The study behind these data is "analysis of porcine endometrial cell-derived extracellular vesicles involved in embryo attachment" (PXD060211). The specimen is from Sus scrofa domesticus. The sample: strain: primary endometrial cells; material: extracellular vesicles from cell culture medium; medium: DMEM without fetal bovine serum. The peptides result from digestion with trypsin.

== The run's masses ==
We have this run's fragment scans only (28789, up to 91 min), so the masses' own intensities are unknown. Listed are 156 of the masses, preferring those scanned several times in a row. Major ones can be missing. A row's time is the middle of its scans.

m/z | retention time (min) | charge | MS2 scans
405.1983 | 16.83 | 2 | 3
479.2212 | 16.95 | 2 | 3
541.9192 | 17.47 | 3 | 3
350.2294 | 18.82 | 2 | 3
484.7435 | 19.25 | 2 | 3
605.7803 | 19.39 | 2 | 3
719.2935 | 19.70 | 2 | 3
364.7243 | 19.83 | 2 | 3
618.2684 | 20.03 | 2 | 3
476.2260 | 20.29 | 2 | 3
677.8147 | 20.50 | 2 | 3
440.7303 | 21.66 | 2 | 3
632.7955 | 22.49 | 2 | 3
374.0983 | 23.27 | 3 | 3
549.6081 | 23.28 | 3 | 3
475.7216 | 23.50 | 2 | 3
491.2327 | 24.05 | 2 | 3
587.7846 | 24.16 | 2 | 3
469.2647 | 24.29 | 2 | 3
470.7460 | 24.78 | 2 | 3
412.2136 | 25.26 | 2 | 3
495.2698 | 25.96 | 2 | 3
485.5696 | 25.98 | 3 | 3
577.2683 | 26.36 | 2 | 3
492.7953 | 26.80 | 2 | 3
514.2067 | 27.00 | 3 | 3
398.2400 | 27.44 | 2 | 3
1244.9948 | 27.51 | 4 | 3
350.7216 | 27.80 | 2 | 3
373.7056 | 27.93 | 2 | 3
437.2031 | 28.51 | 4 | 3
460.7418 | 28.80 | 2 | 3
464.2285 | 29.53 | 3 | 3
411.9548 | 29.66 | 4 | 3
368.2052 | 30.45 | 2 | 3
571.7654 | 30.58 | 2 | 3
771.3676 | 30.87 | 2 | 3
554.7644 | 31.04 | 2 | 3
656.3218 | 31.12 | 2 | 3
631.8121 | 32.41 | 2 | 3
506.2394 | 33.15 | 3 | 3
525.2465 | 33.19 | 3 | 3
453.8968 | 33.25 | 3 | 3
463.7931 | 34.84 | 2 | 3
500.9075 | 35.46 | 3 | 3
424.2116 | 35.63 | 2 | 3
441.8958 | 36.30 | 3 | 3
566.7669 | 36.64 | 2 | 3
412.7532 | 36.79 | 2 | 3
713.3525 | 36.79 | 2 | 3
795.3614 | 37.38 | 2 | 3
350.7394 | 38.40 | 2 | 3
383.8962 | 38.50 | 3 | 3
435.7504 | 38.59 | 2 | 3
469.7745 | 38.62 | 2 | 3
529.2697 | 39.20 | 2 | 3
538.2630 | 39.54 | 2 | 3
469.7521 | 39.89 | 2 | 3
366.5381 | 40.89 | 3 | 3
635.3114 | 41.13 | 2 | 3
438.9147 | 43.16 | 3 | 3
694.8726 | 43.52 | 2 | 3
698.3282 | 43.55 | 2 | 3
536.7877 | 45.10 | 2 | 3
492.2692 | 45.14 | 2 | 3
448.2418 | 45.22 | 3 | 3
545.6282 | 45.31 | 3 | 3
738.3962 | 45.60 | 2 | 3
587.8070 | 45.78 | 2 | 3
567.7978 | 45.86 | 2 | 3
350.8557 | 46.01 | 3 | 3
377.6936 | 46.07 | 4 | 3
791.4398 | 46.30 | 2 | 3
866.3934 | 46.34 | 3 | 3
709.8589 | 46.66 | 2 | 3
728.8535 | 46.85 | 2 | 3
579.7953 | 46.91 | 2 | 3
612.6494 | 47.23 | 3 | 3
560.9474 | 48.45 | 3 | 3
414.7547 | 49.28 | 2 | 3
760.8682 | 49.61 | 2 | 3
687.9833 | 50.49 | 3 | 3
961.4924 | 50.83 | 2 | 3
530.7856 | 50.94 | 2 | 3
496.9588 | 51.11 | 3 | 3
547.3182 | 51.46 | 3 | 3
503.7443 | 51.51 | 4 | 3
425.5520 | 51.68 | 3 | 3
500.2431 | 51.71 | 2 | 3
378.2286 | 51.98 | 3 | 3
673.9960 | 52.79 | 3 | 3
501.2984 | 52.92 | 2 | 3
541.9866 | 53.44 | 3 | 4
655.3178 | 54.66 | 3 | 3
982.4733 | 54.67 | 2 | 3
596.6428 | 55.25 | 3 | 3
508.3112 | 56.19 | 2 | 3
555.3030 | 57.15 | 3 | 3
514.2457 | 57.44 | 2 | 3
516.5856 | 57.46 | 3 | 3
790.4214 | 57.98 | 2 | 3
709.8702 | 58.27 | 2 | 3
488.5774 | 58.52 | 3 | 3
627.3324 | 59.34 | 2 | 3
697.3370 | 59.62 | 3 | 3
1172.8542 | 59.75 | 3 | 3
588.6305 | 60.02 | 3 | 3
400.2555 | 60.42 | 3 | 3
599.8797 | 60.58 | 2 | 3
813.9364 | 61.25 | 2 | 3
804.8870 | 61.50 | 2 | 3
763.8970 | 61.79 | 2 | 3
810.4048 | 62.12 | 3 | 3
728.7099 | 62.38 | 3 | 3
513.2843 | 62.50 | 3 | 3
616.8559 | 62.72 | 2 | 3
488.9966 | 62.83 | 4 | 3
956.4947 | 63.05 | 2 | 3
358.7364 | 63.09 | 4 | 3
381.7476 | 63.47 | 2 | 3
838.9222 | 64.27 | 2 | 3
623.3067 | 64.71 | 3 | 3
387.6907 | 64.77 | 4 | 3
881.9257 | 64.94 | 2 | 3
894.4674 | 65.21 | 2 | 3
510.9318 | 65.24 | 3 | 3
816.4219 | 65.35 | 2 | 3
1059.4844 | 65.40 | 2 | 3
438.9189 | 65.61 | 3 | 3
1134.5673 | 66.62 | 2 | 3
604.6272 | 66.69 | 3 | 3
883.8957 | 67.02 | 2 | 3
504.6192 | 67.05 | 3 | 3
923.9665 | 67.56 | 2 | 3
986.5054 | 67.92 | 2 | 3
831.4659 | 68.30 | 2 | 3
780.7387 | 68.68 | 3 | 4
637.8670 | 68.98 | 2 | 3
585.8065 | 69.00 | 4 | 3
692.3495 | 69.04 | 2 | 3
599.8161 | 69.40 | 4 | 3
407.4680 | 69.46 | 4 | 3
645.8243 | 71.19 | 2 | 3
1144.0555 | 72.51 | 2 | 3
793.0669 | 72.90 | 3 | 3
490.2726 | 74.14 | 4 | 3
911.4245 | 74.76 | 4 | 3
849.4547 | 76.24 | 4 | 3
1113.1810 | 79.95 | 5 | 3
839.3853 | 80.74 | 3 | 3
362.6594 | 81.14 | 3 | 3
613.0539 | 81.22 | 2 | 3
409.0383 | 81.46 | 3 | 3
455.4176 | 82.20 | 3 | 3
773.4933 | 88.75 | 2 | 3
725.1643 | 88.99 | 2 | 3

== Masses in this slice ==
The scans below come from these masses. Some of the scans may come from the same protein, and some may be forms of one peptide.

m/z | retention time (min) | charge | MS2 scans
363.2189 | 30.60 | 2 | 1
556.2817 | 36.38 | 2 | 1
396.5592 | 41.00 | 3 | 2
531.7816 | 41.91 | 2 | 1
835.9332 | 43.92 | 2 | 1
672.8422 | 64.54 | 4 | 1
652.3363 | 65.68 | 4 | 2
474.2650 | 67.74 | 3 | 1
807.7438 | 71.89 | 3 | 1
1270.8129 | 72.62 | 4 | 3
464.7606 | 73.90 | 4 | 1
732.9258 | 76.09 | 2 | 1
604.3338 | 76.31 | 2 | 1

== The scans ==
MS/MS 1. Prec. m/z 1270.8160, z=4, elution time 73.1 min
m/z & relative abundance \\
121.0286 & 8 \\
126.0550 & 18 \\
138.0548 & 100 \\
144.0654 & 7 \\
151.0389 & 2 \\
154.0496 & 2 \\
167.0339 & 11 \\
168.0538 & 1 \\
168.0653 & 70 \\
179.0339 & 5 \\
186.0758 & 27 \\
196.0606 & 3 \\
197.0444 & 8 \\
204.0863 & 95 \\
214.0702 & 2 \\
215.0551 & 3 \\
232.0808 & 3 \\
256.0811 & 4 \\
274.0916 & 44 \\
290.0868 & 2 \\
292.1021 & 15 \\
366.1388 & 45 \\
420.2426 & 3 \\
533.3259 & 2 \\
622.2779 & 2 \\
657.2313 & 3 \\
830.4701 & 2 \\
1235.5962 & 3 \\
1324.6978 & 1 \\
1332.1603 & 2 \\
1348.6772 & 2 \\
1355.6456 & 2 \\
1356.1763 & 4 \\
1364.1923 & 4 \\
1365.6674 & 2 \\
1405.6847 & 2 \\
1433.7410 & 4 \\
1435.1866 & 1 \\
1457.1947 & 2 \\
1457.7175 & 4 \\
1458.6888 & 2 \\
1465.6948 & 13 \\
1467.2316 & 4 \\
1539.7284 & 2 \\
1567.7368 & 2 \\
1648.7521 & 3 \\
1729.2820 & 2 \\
Marked peaks: none
Rank 1: unassigned

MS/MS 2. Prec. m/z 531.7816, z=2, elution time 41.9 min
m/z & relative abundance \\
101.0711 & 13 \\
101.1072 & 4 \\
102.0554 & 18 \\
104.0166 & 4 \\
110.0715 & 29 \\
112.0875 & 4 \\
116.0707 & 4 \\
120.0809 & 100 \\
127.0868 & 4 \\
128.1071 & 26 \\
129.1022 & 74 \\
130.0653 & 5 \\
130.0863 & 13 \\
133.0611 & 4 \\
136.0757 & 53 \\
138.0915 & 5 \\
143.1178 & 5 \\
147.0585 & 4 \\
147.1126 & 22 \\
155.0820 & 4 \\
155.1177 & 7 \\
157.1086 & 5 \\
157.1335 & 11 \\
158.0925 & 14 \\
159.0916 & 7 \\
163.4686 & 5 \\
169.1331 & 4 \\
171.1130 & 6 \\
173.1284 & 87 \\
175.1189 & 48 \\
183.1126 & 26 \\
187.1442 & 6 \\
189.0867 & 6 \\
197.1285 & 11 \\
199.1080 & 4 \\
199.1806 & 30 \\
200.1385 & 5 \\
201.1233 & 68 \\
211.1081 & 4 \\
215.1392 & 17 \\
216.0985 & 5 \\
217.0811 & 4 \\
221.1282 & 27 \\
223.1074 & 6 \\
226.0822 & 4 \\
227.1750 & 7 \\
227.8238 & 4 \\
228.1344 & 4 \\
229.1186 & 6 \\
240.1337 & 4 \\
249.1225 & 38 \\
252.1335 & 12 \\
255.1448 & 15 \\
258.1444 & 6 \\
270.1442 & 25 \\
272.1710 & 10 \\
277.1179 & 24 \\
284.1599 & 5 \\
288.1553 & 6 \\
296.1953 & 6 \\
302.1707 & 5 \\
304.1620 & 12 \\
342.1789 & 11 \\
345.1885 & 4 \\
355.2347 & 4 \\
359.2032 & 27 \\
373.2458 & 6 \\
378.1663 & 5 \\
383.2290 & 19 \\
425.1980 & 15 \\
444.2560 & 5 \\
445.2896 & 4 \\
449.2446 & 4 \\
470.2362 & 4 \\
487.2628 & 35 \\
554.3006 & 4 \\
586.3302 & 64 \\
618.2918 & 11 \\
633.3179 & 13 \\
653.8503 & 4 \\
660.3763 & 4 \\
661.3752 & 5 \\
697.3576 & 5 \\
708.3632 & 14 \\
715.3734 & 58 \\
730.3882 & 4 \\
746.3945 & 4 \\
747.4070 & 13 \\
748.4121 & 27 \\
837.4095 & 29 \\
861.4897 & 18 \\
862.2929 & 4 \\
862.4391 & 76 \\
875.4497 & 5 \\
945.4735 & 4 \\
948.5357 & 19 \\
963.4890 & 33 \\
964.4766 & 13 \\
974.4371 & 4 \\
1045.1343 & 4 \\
Marked peaks: 175.1189 is y1 +R; 272.1710 is y2 +P; 359.2032 is y3 +S; 487.2628 is y4 +Q; 586.3302 is y5 +V; 715.3734 is y6 +E; 862.4391 is y7 +F; 963.4890 is y8 +T; 201.1233 is b2 +VT; 157.1086 is y1-H2O; 158.0925 is y1-NH3; 255.1448 is y2-NH3; 342.1789 is y3-NH3; 470.2362 is y4-NH3; 697.3576 is y6-H2O; 945.4735 is y8-H2O; 183.1126 is b2-H2O; 173.1284 is a2; 200.1385 is VQ-CO internal; 211.1081 is EV-H2O internal; 216.0985 is QS internal; 221.1282 is TF-CO internal; 228.1344 is VQ internal; 229.1186 is EV internal; 249.1225 is TF internal; 277.1179 is FE internal; 378.1663 is TFE internal; 101.0711 is imm Q; 102.0554 is imm E; 112.0875 is imm R-NH3; 120.0809 is imm F
Rank 1: VTFEVQSPR, probability 0.99
Protein: 2'-5'-oligoadenylate synthase 1 (OAS1, Q29599)

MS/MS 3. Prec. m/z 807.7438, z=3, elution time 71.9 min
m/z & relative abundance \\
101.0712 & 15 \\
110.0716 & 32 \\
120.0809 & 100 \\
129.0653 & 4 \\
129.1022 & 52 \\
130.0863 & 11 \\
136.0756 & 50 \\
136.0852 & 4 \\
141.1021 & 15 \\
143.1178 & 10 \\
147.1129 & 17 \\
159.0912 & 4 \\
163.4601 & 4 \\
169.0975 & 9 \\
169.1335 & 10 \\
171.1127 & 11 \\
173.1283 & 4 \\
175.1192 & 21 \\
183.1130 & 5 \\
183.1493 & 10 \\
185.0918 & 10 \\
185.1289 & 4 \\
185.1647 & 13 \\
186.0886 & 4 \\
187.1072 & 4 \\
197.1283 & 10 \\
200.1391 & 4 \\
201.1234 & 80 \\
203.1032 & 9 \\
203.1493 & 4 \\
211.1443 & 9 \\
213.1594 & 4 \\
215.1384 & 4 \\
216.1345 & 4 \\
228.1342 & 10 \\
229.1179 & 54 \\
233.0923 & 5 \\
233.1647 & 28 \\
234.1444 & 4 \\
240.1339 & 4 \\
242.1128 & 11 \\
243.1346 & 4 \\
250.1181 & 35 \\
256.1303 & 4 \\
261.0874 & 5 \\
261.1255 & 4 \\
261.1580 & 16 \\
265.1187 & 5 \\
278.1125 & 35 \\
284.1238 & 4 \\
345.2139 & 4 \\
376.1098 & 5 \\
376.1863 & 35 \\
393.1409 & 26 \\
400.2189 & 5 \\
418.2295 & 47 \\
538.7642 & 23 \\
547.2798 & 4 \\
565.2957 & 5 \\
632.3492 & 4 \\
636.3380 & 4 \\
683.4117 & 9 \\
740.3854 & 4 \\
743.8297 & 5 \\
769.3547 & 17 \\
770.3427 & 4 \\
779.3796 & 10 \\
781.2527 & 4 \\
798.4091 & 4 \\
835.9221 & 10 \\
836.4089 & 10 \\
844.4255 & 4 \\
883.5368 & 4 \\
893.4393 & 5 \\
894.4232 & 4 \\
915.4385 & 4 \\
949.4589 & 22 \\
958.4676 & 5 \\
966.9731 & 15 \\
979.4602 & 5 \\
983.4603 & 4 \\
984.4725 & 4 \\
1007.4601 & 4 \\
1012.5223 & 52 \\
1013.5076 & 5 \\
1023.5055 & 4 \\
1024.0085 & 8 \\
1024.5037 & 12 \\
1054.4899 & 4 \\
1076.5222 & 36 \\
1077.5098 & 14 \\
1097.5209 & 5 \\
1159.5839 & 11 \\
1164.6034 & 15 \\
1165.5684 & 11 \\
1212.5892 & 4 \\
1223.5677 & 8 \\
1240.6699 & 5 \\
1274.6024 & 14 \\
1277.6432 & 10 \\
Marked peaks: 147.1129 is y1 +K; 234.1444 is y2 +S; 418.2295 is y4 +PS; 565.2957 is y5 +F; 949.4589 is y9; 835.9221 is y16++; 966.9731 is y18++ +FD; 1023.5055 is y19++ +I; 229.1179 is b2 +DI; 376.1863 is b3 +F; 636.3380 is b5 +IF; 893.4393 is b16++; 129.1022 is y1-H2O; 130.0863 is y1-NH3; 216.1345 is y2-H2O; 400.2189 is y4-H2O; 547.2798 is y5-H2O; 798.4091 is y15-H2O++; 958.4676 is y18-NH3++; 201.1234 is a2; 101.0712 is imm Q; 110.0716 is imm H; 120.0809 is imm F; 1024.0085 is y19++ M+1; 1024.5037 is y19++ M+2
Rank 1: DIFIFDGAQHISKPSEAFPSSK, probability 0.99
Protein: Leukocyte surface antigen CD47 (CD47, Q9GKE8)

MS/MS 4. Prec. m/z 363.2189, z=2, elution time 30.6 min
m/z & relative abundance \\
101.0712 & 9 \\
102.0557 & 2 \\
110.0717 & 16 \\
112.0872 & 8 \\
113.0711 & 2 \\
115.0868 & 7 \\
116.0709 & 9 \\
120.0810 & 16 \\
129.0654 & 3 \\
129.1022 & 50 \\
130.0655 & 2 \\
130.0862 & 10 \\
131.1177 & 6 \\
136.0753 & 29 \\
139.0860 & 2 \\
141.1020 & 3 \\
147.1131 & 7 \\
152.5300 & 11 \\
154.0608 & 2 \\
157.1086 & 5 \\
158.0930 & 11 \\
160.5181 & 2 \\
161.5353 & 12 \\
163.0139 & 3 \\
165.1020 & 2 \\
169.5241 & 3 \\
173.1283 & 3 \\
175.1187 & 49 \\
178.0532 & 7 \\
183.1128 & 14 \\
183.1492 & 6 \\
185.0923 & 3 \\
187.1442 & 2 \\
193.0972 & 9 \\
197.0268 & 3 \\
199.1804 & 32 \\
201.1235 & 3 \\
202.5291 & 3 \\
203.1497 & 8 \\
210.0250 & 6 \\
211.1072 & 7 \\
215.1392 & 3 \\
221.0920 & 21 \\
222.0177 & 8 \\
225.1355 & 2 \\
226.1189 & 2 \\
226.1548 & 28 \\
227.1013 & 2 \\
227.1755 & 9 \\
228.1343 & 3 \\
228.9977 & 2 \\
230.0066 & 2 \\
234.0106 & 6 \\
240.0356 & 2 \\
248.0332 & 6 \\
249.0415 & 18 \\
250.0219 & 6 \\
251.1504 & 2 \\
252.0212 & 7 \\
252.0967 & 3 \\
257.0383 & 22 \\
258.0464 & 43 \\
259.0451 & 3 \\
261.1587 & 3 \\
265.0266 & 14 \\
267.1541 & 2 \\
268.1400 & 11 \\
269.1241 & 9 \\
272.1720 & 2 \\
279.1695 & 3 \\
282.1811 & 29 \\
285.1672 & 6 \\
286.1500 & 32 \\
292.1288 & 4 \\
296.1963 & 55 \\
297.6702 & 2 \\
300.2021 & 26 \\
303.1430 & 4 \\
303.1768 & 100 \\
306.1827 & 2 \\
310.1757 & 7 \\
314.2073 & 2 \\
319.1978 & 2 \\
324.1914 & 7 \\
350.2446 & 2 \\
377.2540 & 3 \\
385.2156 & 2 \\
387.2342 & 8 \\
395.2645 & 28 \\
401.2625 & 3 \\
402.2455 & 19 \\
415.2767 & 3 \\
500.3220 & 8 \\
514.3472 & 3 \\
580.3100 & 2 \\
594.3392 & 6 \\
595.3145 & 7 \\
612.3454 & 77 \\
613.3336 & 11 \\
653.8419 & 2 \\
Marked peaks: 175.1187 is y1 +R; 402.2455 is y4 +GGL; 211.1072 is b2 +(pyro)-QV; 324.1914 is b3 +L; 157.1086 is y1-H2O; 158.0930 is y1-NH3; 385.2156 is y4-NH3; 193.0972 is b2-H2O; 306.1827 is b3-H2O; 183.1128 is a2; 296.1963 is a3; 101.0712 is imm Q; 112.0872 is imm R-NH3
Rank 1: (pyro)-QVLGGLR, probability 0.75; alternatively none of these, probability 0.25
Protein: Fibroblast growth factor binding protein 3 (FGFBP3, A0A4X1V1W2), if the peptide is right

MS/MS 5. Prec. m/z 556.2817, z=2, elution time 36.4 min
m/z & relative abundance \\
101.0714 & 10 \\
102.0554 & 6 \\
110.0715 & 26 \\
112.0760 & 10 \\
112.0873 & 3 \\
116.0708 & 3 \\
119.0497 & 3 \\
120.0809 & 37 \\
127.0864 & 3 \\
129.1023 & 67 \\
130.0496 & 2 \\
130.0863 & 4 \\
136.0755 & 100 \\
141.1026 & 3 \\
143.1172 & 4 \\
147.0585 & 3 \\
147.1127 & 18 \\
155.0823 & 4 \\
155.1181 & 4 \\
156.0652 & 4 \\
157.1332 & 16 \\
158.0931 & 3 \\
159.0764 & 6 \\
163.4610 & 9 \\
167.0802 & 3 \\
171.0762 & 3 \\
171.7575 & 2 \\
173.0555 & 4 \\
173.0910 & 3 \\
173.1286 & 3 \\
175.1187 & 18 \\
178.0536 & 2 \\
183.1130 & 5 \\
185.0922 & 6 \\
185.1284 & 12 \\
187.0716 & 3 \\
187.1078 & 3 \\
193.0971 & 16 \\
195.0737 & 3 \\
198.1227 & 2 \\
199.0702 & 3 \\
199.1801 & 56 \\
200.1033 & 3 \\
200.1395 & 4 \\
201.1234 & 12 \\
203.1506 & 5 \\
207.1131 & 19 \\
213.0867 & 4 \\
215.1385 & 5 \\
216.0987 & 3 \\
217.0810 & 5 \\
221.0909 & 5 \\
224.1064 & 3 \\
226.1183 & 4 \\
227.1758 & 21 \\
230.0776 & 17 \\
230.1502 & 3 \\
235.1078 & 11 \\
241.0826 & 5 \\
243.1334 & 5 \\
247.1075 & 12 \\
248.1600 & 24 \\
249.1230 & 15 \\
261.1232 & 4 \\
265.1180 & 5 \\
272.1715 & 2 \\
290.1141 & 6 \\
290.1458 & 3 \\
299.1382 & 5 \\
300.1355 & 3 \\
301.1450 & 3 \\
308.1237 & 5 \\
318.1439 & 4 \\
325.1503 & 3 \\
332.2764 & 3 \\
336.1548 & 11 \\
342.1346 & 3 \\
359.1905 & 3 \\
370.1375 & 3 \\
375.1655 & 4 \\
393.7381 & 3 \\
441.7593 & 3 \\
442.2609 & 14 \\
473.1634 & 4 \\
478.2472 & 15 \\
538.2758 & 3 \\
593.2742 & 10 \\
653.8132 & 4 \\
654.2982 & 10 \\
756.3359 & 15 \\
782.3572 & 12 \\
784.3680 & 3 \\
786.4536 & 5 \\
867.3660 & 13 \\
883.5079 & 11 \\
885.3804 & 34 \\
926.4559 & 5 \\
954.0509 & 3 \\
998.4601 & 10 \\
Marked peaks: 147.1127 is y1 +K; 248.1600 is y2 +T; 478.2472 is y4 +TE; 593.2742 is y5 +D; 756.3359 is y6 +Y; 885.3804 is y7 +E; 998.4601 is y8 +L; 227.1758 is b2 +LL; 129.1023 is y1-H2O; 130.0863 is y1-NH3; 230.1502 is y2-H2O; 359.1905 is y3-H2O; 867.3660 is y7-H2O; 199.1801 is a2; 102.0554 is imm E; 136.0755 is imm Y
Rank 1: LLEYDTETK, probability 0.99
Protein: Adipocyte plasma membrane-associated protein (APMAP, A0A287A6K7)

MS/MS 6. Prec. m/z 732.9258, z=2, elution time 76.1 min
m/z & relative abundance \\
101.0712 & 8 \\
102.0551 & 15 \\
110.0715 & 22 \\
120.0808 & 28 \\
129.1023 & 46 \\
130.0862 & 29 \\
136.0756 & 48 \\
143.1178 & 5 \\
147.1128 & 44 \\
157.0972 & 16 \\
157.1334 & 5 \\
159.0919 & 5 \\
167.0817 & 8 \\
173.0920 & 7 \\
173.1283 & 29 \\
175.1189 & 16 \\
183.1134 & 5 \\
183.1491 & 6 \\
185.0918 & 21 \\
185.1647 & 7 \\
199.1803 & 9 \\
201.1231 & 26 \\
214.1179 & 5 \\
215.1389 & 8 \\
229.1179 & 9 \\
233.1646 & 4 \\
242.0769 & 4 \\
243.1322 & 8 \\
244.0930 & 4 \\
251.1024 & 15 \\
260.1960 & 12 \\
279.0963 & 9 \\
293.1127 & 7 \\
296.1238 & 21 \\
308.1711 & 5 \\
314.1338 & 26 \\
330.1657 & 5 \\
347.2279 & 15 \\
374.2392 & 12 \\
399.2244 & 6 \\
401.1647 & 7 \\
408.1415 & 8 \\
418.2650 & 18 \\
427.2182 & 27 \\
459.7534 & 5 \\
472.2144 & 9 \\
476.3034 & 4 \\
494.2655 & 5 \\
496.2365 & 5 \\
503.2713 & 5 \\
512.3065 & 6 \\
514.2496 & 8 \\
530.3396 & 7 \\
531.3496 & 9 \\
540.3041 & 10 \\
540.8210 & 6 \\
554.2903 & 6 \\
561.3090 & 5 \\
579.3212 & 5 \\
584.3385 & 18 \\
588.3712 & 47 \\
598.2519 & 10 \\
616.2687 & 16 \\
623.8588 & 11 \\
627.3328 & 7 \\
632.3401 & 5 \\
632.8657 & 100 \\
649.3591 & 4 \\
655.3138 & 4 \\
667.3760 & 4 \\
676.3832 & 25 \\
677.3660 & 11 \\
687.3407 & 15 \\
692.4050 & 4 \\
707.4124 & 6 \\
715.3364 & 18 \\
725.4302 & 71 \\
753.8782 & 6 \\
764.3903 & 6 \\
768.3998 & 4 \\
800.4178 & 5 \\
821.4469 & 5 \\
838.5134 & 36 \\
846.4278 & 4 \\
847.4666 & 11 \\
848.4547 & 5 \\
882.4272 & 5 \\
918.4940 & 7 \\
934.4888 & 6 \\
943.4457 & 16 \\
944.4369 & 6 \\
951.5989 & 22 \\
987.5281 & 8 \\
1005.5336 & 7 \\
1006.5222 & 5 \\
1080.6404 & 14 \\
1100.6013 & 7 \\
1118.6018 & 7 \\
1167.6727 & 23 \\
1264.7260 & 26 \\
Marked peaks: 147.1128 is y1 +K; 260.1960 is y2 +L; 347.2279 is y3 +S; 418.2650 is y4 +A; 531.3496 is y5 +I; 588.3712 is y6 +G; 725.4302 is y7 +H; 838.5134 is y8 +L; 951.5989 is y9 +L; 476.3034 is y9++; 1080.6404 is y10 +E; 540.8210 is y10++; 1167.6727 is y11 +S; 584.3385 is y11++; 1264.7260 is y12 +P; 632.8657 is y12++; 676.3832 is y13++ +S; 201.1231 is b2 +IS; 514.2496 is b5 +PSE; 627.3328 is b6 +L; 129.1023 is y1-H2O; 130.0862 is y1-NH3; 707.4124 is y7-H2O; 623.8588 is y12-H2O++; 667.3760 is y13-H2O++; 183.1134 is b2-H2O; 496.2365 is b5-H2O; 1100.6013 is b11-H2O; 173.1283 is a2; 157.0972 is SP-CO internal; 167.0817 is SP-H2O internal; 185.0918 is SP internal; 215.1389 is EL-CO internal; 243.1322 is EL internal; 296.1238 is PSE-H2O internal; 308.1711 is LHG internal; 314.1338 is PSE internal; 330.1657 is SEL internal; 401.1647 is SPSE internal; 427.2182 is PSEL internal; 540.3041 is PSELL internal; 102.0551 is imm E; 110.0715 is imm H
Rank 1: ISPSELLHGIASLK, probability 0.99
Protein: Leukocyte surface antigen CD47 (CD47, Q9GKE8)

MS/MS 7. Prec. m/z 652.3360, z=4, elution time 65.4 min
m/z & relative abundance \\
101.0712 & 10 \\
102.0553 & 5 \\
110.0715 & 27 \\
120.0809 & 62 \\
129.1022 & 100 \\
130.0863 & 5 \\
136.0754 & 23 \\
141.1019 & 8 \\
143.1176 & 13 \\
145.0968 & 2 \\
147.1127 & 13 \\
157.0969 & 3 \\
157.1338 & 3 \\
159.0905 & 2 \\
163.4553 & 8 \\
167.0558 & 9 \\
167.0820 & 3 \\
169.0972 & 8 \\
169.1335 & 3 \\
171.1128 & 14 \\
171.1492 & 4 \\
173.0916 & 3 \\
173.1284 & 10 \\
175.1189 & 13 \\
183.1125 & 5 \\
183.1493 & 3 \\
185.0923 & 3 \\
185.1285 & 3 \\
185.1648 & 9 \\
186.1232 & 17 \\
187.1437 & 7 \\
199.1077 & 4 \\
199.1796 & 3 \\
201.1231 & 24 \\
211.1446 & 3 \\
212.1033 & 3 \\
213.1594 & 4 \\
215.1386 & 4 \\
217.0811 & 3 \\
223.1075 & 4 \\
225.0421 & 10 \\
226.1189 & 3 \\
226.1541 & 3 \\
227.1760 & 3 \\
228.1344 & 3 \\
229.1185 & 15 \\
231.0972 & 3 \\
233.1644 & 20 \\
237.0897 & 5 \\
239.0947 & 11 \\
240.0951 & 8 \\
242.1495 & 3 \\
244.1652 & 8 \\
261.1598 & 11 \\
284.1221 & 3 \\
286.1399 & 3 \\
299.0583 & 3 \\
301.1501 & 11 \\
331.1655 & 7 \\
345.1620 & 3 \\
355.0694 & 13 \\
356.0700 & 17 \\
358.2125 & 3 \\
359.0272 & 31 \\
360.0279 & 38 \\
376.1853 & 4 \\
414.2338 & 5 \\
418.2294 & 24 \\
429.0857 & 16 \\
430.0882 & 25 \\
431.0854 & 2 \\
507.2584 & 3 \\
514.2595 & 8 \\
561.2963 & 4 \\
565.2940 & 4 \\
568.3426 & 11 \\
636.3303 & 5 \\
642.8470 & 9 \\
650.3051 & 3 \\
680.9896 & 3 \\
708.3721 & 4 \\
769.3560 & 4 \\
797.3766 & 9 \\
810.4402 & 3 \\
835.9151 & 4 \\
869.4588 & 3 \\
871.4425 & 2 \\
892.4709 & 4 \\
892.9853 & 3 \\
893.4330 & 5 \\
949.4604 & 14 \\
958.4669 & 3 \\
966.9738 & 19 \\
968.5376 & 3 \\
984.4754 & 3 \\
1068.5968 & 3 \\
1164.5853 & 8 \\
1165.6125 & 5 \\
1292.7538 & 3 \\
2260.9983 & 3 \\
Compared with scan 3, this peptide measures about 185.11 Da heavier. The peaks in common include scan 3's y1, y4, y5, y9 and y18++. Moved by the same mass: scan 3's b2 to 414.2338 (b4 here), b3 to 561.2963 (b5 here).
Marked peaks: 147.1127 is y1 +K; 418.2294 is y4 +PSS; 565.2940 is y5 +F; 636.3303 is y6 +A; 949.4604 is y9 +PSE; 1164.5853 is y11 +SK; 893.4330 is y17++; 966.9738 is y18++ +F; 186.1232 is b2 +GK; 301.1501 is b3 +D; 414.2338 is b4 +I; 561.2963 is b5 +F; 129.1022 is y1-H2O; 130.0863 is y1-NH3; 958.4669 is y18-NH3++; 169.0972 is b2-NH3; 284.1221 is b3-NH3; 199.1077 is b4-NH3++; 869.4588 is b16-NH3++; 376.1853 is DIF internal; 101.0712 is imm Q; 102.0553 is imm E; 110.0715 is imm H; 120.0809 is imm F
Rank 1: GKDIFIFDGAQHISKPSEAFPSSK, probability 0.99
Protein: Leukocyte surface antigen CD47 (CD47, Q9GKE8)

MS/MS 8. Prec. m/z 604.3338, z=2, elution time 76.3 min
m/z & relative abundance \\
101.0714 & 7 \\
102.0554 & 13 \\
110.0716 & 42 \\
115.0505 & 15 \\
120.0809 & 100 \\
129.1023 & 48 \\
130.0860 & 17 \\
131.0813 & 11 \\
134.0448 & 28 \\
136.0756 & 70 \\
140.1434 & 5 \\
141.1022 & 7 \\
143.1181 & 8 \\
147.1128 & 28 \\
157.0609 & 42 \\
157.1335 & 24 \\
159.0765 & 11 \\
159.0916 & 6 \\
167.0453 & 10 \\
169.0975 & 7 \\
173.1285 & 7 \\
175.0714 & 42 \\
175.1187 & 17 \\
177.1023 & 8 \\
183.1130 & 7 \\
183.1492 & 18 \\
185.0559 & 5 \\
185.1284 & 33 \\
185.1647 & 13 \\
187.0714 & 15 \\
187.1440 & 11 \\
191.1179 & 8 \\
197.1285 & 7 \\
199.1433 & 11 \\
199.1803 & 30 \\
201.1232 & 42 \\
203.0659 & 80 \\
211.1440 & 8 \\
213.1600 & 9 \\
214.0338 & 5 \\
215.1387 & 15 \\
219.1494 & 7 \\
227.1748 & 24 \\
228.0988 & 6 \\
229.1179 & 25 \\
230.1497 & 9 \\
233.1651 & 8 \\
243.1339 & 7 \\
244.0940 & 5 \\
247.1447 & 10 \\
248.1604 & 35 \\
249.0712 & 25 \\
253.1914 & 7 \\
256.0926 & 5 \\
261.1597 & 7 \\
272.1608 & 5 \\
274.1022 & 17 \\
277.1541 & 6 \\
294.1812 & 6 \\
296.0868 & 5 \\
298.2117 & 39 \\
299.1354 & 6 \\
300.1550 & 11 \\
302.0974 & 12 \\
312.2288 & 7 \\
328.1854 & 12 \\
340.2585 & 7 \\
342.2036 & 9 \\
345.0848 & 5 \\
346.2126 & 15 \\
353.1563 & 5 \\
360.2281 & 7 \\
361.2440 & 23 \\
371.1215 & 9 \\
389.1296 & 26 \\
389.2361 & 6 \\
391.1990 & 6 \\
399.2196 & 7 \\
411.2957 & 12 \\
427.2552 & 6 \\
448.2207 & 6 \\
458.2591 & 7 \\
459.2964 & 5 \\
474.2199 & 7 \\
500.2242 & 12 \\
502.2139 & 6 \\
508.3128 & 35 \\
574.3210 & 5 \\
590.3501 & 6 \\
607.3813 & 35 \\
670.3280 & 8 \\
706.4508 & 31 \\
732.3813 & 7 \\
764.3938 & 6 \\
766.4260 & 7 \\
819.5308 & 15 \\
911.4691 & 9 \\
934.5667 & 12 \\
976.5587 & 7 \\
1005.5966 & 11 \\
Marked peaks: 147.1128 is y1 +K; 248.1604 is y2 +T; 361.2440 is y3 +L; 508.3128 is y4 +F; 607.3813 is y5 +V; 706.4508 is y6 +V; 819.5308 is y7 +L; 934.5667 is y8 +D; 1005.5966 is y9 +A; 203.0659 is b2 +SD; 274.1022 is b3 +A; 389.1296 is b4 +D; 502.2139 is b5 +L; 129.1023 is y1-H2O; 130.0860 is y1-NH3; 230.1497 is y2-H2O; 590.3501 is y5-NH3; 185.0559 is b2-H2O; 256.0926 is b3-H2O; 371.1215 is b4-H2O; 175.0714 is a2; 474.2199 is a5; 300.1550 is ADL internal; 302.0974 is DAD internal; 312.2288 is LVV internal; 328.1854 is DLV internal; 346.2126 is VVF internal; 360.2281 is VFL internal; 427.2552 is DLVV internal; 459.2964 is LVVF internal; 120.0809 is imm F
Rank 1: SDADLVVFLTK, probability 0.99
Protein: 2'-5'-oligoadenylate synthase 1 (OAS1, Q29599)
Looks chimeric with: HSQFIGYPITLYLEK [z=3] - 353.1563 is b3; 389.2361 is y3; 500.2242 is b4; 670.3280 is b6

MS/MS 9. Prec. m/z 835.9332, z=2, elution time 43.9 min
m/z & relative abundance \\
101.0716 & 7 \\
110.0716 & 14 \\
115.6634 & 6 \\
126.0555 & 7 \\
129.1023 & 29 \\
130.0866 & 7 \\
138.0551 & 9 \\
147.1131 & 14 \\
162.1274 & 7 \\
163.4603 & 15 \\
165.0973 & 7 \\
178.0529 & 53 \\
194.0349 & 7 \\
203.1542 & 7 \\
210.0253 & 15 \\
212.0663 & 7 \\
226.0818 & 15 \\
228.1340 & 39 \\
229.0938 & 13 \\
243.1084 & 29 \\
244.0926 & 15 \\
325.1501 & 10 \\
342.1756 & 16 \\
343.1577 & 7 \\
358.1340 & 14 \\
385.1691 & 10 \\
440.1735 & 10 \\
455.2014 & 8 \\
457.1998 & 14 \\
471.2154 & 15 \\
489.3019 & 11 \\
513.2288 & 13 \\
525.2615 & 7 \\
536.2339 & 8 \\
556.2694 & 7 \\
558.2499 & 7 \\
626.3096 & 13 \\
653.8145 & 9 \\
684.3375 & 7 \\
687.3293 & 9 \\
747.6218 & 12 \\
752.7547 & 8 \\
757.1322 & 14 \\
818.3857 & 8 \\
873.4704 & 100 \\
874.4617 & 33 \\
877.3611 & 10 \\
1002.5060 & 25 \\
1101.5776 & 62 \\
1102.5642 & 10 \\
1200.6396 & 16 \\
Marked peaks: 147.1131 is y1 +K; 489.3019 is y4 +QIT; 873.4704 is y8; 1002.5060 is y9 +E; 1101.5776 is y10 +V; 1200.6396 is y11 +V; 228.1340 is b2 +IN; 342.1756 is b3 +N; 471.2154 is b4 +E; 129.1023 is y1-H2O; 130.0866 is y1-NH3; 325.1501 is b3-NH3; 343.1577 is NEV internal; 358.1340 is NNE internal; 385.1691 is EPSA internal; 457.1998 is NNEV internal; 513.2288 is PSAEQ internal; 626.3096 is PSAEQI internal; 101.0716 is imm Q
Rank 1: INNEVVEPSAEQITK, probability 0.99
Protein: Histamine N-methyltransferase (HNMT, A0A4X1SZX3)

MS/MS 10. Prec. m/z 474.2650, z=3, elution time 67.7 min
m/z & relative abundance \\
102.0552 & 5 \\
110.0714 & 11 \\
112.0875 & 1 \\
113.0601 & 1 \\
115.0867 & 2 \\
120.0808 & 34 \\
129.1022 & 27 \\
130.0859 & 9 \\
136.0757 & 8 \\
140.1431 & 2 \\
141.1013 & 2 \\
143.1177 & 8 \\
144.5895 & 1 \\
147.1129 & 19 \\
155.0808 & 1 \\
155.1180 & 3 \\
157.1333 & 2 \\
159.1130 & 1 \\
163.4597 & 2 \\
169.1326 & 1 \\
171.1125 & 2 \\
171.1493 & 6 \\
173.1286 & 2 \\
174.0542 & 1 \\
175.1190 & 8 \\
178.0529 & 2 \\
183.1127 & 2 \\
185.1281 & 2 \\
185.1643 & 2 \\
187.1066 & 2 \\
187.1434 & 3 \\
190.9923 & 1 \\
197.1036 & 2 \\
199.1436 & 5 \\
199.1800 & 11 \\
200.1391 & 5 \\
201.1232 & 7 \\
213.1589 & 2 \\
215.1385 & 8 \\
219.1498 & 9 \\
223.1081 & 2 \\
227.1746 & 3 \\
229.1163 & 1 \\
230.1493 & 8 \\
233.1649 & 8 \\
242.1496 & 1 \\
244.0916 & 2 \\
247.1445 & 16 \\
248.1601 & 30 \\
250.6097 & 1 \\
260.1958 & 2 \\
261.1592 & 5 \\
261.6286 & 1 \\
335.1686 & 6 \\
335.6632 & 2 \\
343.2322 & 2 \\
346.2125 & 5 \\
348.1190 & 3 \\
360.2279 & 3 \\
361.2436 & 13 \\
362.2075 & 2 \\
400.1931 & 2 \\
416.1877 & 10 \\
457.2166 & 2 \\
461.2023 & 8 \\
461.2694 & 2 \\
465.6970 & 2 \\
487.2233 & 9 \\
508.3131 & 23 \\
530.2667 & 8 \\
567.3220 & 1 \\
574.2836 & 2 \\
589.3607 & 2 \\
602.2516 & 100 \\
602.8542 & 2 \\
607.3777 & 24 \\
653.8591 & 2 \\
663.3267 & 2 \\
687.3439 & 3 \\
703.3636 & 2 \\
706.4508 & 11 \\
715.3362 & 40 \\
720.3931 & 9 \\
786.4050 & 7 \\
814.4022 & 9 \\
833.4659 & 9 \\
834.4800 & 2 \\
Relative to scan 8, the neutral mass is about 213.12 Da heavier. Recurring here: scan 8's y1, y2, y3, y4, y5 and y6. Moved by the same mass: that scan's b2 to 416.1877 (b4 here), b3 to 487.2233 (b5 here), b4 to 602.2516 (b6 here), b5 to 715.3362 (b7 here).
Marked peaks: 147.1129 is y1 +K; 248.1601 is y2 +T; 361.2436 is y3 +L; 508.3131 is y4 +F; 607.3777 is y5 +V; 706.4508 is y6 +V; 416.1877 is b4; 487.2233 is b5 +A; 602.2516 is b6 +D; 715.3362 is b7 +L; 814.4022 is b8 +V; 129.1022 is y1-H2O; 130.0859 is y1-NH3; 230.1493 is y2-H2O; 343.2322 is y3-H2O; 197.1036 is b2-NH3; 687.3439 is a7; 786.4050 is a8; 171.1493 is VV-CO internal; 185.1643 is LV-CO internal; 187.1434 is LT-CO internal; 199.1436 is VV internal; 201.1232 is DL-CO internal; 213.1589 is LV internal; 215.1385 is LT internal; 219.1498 is VF-CO internal; 229.1163 is DL internal; 233.1649 is FL-CO internal; 247.1445 is VF internal; 261.1592 is FL internal; 346.2125 is VVF internal; 360.2279 is VFL internal; 362.2075 is FLT internal; 112.0875 is imm R-NH3; 120.0808 is imm F
Rank 1: GRSDADLVVFLTK, probability 0.99
Protein: 2'-5'-oligoadenylate synthase 1 (OAS1, Q29599)

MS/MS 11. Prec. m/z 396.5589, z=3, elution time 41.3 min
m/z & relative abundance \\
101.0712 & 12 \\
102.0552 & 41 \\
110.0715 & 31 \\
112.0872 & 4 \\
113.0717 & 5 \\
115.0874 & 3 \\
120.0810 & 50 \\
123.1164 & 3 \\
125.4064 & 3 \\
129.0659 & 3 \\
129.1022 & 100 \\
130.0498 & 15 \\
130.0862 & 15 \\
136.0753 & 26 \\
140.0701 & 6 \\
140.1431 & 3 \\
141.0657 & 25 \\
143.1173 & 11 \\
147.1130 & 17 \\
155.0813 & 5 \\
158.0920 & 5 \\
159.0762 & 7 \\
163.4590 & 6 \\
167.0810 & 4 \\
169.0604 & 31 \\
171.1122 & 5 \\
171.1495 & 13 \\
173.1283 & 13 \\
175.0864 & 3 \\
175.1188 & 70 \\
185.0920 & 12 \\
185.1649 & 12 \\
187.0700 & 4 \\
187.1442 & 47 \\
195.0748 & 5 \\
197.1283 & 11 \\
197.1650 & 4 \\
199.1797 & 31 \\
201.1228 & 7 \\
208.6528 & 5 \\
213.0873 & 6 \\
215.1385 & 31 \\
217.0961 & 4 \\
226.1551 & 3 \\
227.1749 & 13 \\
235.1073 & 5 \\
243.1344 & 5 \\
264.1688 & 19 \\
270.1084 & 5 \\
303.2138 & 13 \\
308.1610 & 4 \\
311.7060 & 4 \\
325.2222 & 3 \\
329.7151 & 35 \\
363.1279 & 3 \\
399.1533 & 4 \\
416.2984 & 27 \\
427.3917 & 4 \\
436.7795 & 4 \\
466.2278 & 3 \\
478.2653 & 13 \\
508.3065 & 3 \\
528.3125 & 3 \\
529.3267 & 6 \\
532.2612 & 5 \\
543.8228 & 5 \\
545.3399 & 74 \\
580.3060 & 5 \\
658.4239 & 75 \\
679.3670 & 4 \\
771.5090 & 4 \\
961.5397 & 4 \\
Marked peaks: 175.1188 is y1 +R; 303.2138 is y2 +K; 416.2984 is y3 +L; 208.6528 is y3++; 545.3399 is y4 +E; 658.4239 is y5 +I; 329.7151 is y5++; 771.5090 is y6 +I; 436.7795 is y7++ +T; 187.0700 is b2 +EG; 158.0920 is y1-NH3; 528.3125 is y4-NH3; 264.1688 is y4-H2O++; 169.0604 is b2-H2O; 399.1533 is b4-H2O; 102.0552 is a1; 159.0762 is a2; 112.0872 is imm R-NH3
Rank 1: EGETIIELKR, probability 0.99
Protein: Leukocyte surface antigen CD47 (CD47, Q9GKE8)

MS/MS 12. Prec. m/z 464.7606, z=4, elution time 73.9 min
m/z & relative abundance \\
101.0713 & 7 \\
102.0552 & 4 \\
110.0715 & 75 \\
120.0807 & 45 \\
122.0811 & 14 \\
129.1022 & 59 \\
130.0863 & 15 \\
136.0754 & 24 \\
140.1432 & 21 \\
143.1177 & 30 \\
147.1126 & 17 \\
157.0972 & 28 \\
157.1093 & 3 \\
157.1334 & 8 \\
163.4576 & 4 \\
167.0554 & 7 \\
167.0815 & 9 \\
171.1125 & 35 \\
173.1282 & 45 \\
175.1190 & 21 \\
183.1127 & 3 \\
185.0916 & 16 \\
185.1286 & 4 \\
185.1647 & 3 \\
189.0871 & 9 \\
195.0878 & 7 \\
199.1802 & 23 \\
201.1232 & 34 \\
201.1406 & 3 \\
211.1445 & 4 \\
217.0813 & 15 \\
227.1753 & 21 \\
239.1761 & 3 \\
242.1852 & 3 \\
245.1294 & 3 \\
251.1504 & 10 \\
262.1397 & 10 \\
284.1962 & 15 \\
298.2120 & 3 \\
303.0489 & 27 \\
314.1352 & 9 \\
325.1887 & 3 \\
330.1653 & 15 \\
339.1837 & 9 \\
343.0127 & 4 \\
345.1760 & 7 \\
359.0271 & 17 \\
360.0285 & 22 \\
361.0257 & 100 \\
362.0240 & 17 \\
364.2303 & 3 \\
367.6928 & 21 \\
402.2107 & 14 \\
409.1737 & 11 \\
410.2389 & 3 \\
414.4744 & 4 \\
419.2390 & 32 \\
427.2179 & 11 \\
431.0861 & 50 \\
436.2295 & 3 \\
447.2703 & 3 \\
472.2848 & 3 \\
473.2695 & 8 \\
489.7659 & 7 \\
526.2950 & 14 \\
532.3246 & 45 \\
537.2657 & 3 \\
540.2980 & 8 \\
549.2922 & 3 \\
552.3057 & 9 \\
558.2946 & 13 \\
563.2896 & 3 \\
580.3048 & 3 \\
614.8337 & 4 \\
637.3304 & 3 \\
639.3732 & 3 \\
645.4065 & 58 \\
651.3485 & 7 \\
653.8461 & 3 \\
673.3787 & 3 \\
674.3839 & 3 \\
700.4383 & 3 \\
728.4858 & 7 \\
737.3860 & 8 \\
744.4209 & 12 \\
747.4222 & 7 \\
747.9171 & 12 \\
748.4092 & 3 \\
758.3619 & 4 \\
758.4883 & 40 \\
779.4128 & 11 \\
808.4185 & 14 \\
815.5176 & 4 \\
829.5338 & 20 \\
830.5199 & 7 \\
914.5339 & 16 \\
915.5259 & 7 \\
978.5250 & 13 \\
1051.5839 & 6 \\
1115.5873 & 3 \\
Marked peaks: 147.1126 is y1 +K; 262.1397 is y2 +D; 409.1737 is y3 +M(ox); 537.2657 is y4 +K; 737.3860 is y6 +SL; 808.4185 is y7 +A; 978.5250 is y9 +GI; 489.7659 is y9++; 1115.5873 is y10 +H; 558.2946 is y10++; 614.8337 is y11++ +L; 779.4128 is y14++ +SEL; 552.3057 is y15+++ +P; 414.4744 is y15++++; 436.2295 is y16++++ +S; 201.1232 is b2 +IS; 129.1022 is y1-H2O; 130.0863 is y1-NH3; 345.1760 is y3-CH4SO; 473.2695 is y4-CH4SO; 744.4209 is y7-CH4SO; 1051.5839 is y10-CH4SO; 526.2950 is y10-CH4SO++; 549.2922 is y10-H2O++; 747.4222 is y14-CH4SO++; 183.1127 is b2-H2O; 173.1282 is a2; 314.1352 is PSE internal; 330.1653 is SEL internal; 364.2303 is LLH internal; 427.2179 is PSEL internal; 540.2980 is PSELL internal; 102.0552 is imm E; 110.0715 is imm H; 747.9171 is y14-CH4SO++ M+1
Rank 1: ISPSELLHGIASLKM(ox)DK picked at isotope +1, probability 0.99
Protein: Leukocyte surface antigen CD47 (CD47, Q9GKE8)

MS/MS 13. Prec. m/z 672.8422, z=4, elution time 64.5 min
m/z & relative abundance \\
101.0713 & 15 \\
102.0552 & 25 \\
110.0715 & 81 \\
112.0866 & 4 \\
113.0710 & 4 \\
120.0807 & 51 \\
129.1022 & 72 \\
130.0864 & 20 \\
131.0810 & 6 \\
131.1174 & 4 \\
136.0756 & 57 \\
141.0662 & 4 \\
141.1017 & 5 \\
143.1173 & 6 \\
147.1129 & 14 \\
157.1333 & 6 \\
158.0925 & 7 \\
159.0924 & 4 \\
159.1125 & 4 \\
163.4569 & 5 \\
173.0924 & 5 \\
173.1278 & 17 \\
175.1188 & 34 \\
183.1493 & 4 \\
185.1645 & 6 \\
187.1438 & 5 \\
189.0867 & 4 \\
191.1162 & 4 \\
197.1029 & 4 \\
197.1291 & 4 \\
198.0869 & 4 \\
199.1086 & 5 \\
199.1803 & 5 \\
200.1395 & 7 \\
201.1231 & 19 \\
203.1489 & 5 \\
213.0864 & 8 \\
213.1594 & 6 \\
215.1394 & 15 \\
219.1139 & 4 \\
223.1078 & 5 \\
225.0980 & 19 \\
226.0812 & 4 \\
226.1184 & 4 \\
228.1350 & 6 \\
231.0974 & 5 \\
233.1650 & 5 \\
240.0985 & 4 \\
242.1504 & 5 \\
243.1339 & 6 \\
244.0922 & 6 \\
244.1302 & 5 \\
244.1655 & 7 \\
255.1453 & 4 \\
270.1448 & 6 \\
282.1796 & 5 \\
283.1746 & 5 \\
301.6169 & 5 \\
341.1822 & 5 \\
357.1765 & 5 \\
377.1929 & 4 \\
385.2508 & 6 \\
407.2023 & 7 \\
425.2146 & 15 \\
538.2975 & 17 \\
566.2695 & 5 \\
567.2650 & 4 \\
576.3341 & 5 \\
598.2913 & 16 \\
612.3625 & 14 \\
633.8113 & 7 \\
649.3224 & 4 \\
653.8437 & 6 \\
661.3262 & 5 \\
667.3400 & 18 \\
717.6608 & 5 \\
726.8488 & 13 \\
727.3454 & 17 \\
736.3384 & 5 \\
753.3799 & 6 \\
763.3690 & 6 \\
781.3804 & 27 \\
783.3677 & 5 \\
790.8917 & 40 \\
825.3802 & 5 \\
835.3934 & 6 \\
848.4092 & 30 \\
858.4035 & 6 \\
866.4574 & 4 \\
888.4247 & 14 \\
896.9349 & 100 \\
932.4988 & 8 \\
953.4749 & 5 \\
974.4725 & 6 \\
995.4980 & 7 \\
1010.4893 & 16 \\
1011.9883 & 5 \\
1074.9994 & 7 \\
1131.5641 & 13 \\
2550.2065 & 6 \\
Marked peaks: none
Rank 1: unidentified

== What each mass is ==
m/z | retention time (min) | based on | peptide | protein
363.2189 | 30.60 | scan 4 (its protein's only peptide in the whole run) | (pyro)-QVLGGLR (uncertain) | FGFBP3, if the peptide is right (rests on one peptide)
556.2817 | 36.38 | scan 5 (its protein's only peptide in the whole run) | LLEYDTETK | APMAP (rests on one peptide)
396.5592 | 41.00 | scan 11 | EGETIIELKR | CD47
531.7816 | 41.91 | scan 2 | VTFEVQSPR | OAS1
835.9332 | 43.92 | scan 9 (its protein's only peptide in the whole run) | INNEVVEPSAEQITK | HNMT (rests on one peptide)
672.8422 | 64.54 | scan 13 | unknown | -
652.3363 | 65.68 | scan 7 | GKDIFIFDGAQHISKPSEAFPSSK | CD47
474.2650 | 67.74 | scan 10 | GRSDADLVVFLTK | OAS1
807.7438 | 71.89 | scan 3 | DIFIFDGAQHISKPSEAFPSSK | CD47
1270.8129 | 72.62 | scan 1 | unknown | -
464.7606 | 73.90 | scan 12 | ISPSELLHGIASLKM(ox)DK picked at isotope +1 | CD47
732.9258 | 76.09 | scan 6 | ISPSELLHGIASLK | CD47
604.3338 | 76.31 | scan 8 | SDADLVVFLTK | OAS1

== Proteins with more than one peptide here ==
- Scans 2, 8 and 10: 3 peptides of 2'-5'-oligoadenylate synthase 1 (OAS1, Q29599). These scans cover residues 71-83 and 116-124 of its 349 residues.
- Scans 3, 6, 7, 11 and 12: 5 peptides of Leukocyte surface antigen CD47 (CD47, Q9GKE8). These scans cover residues 62-102 and 120-129 of its 303 residues.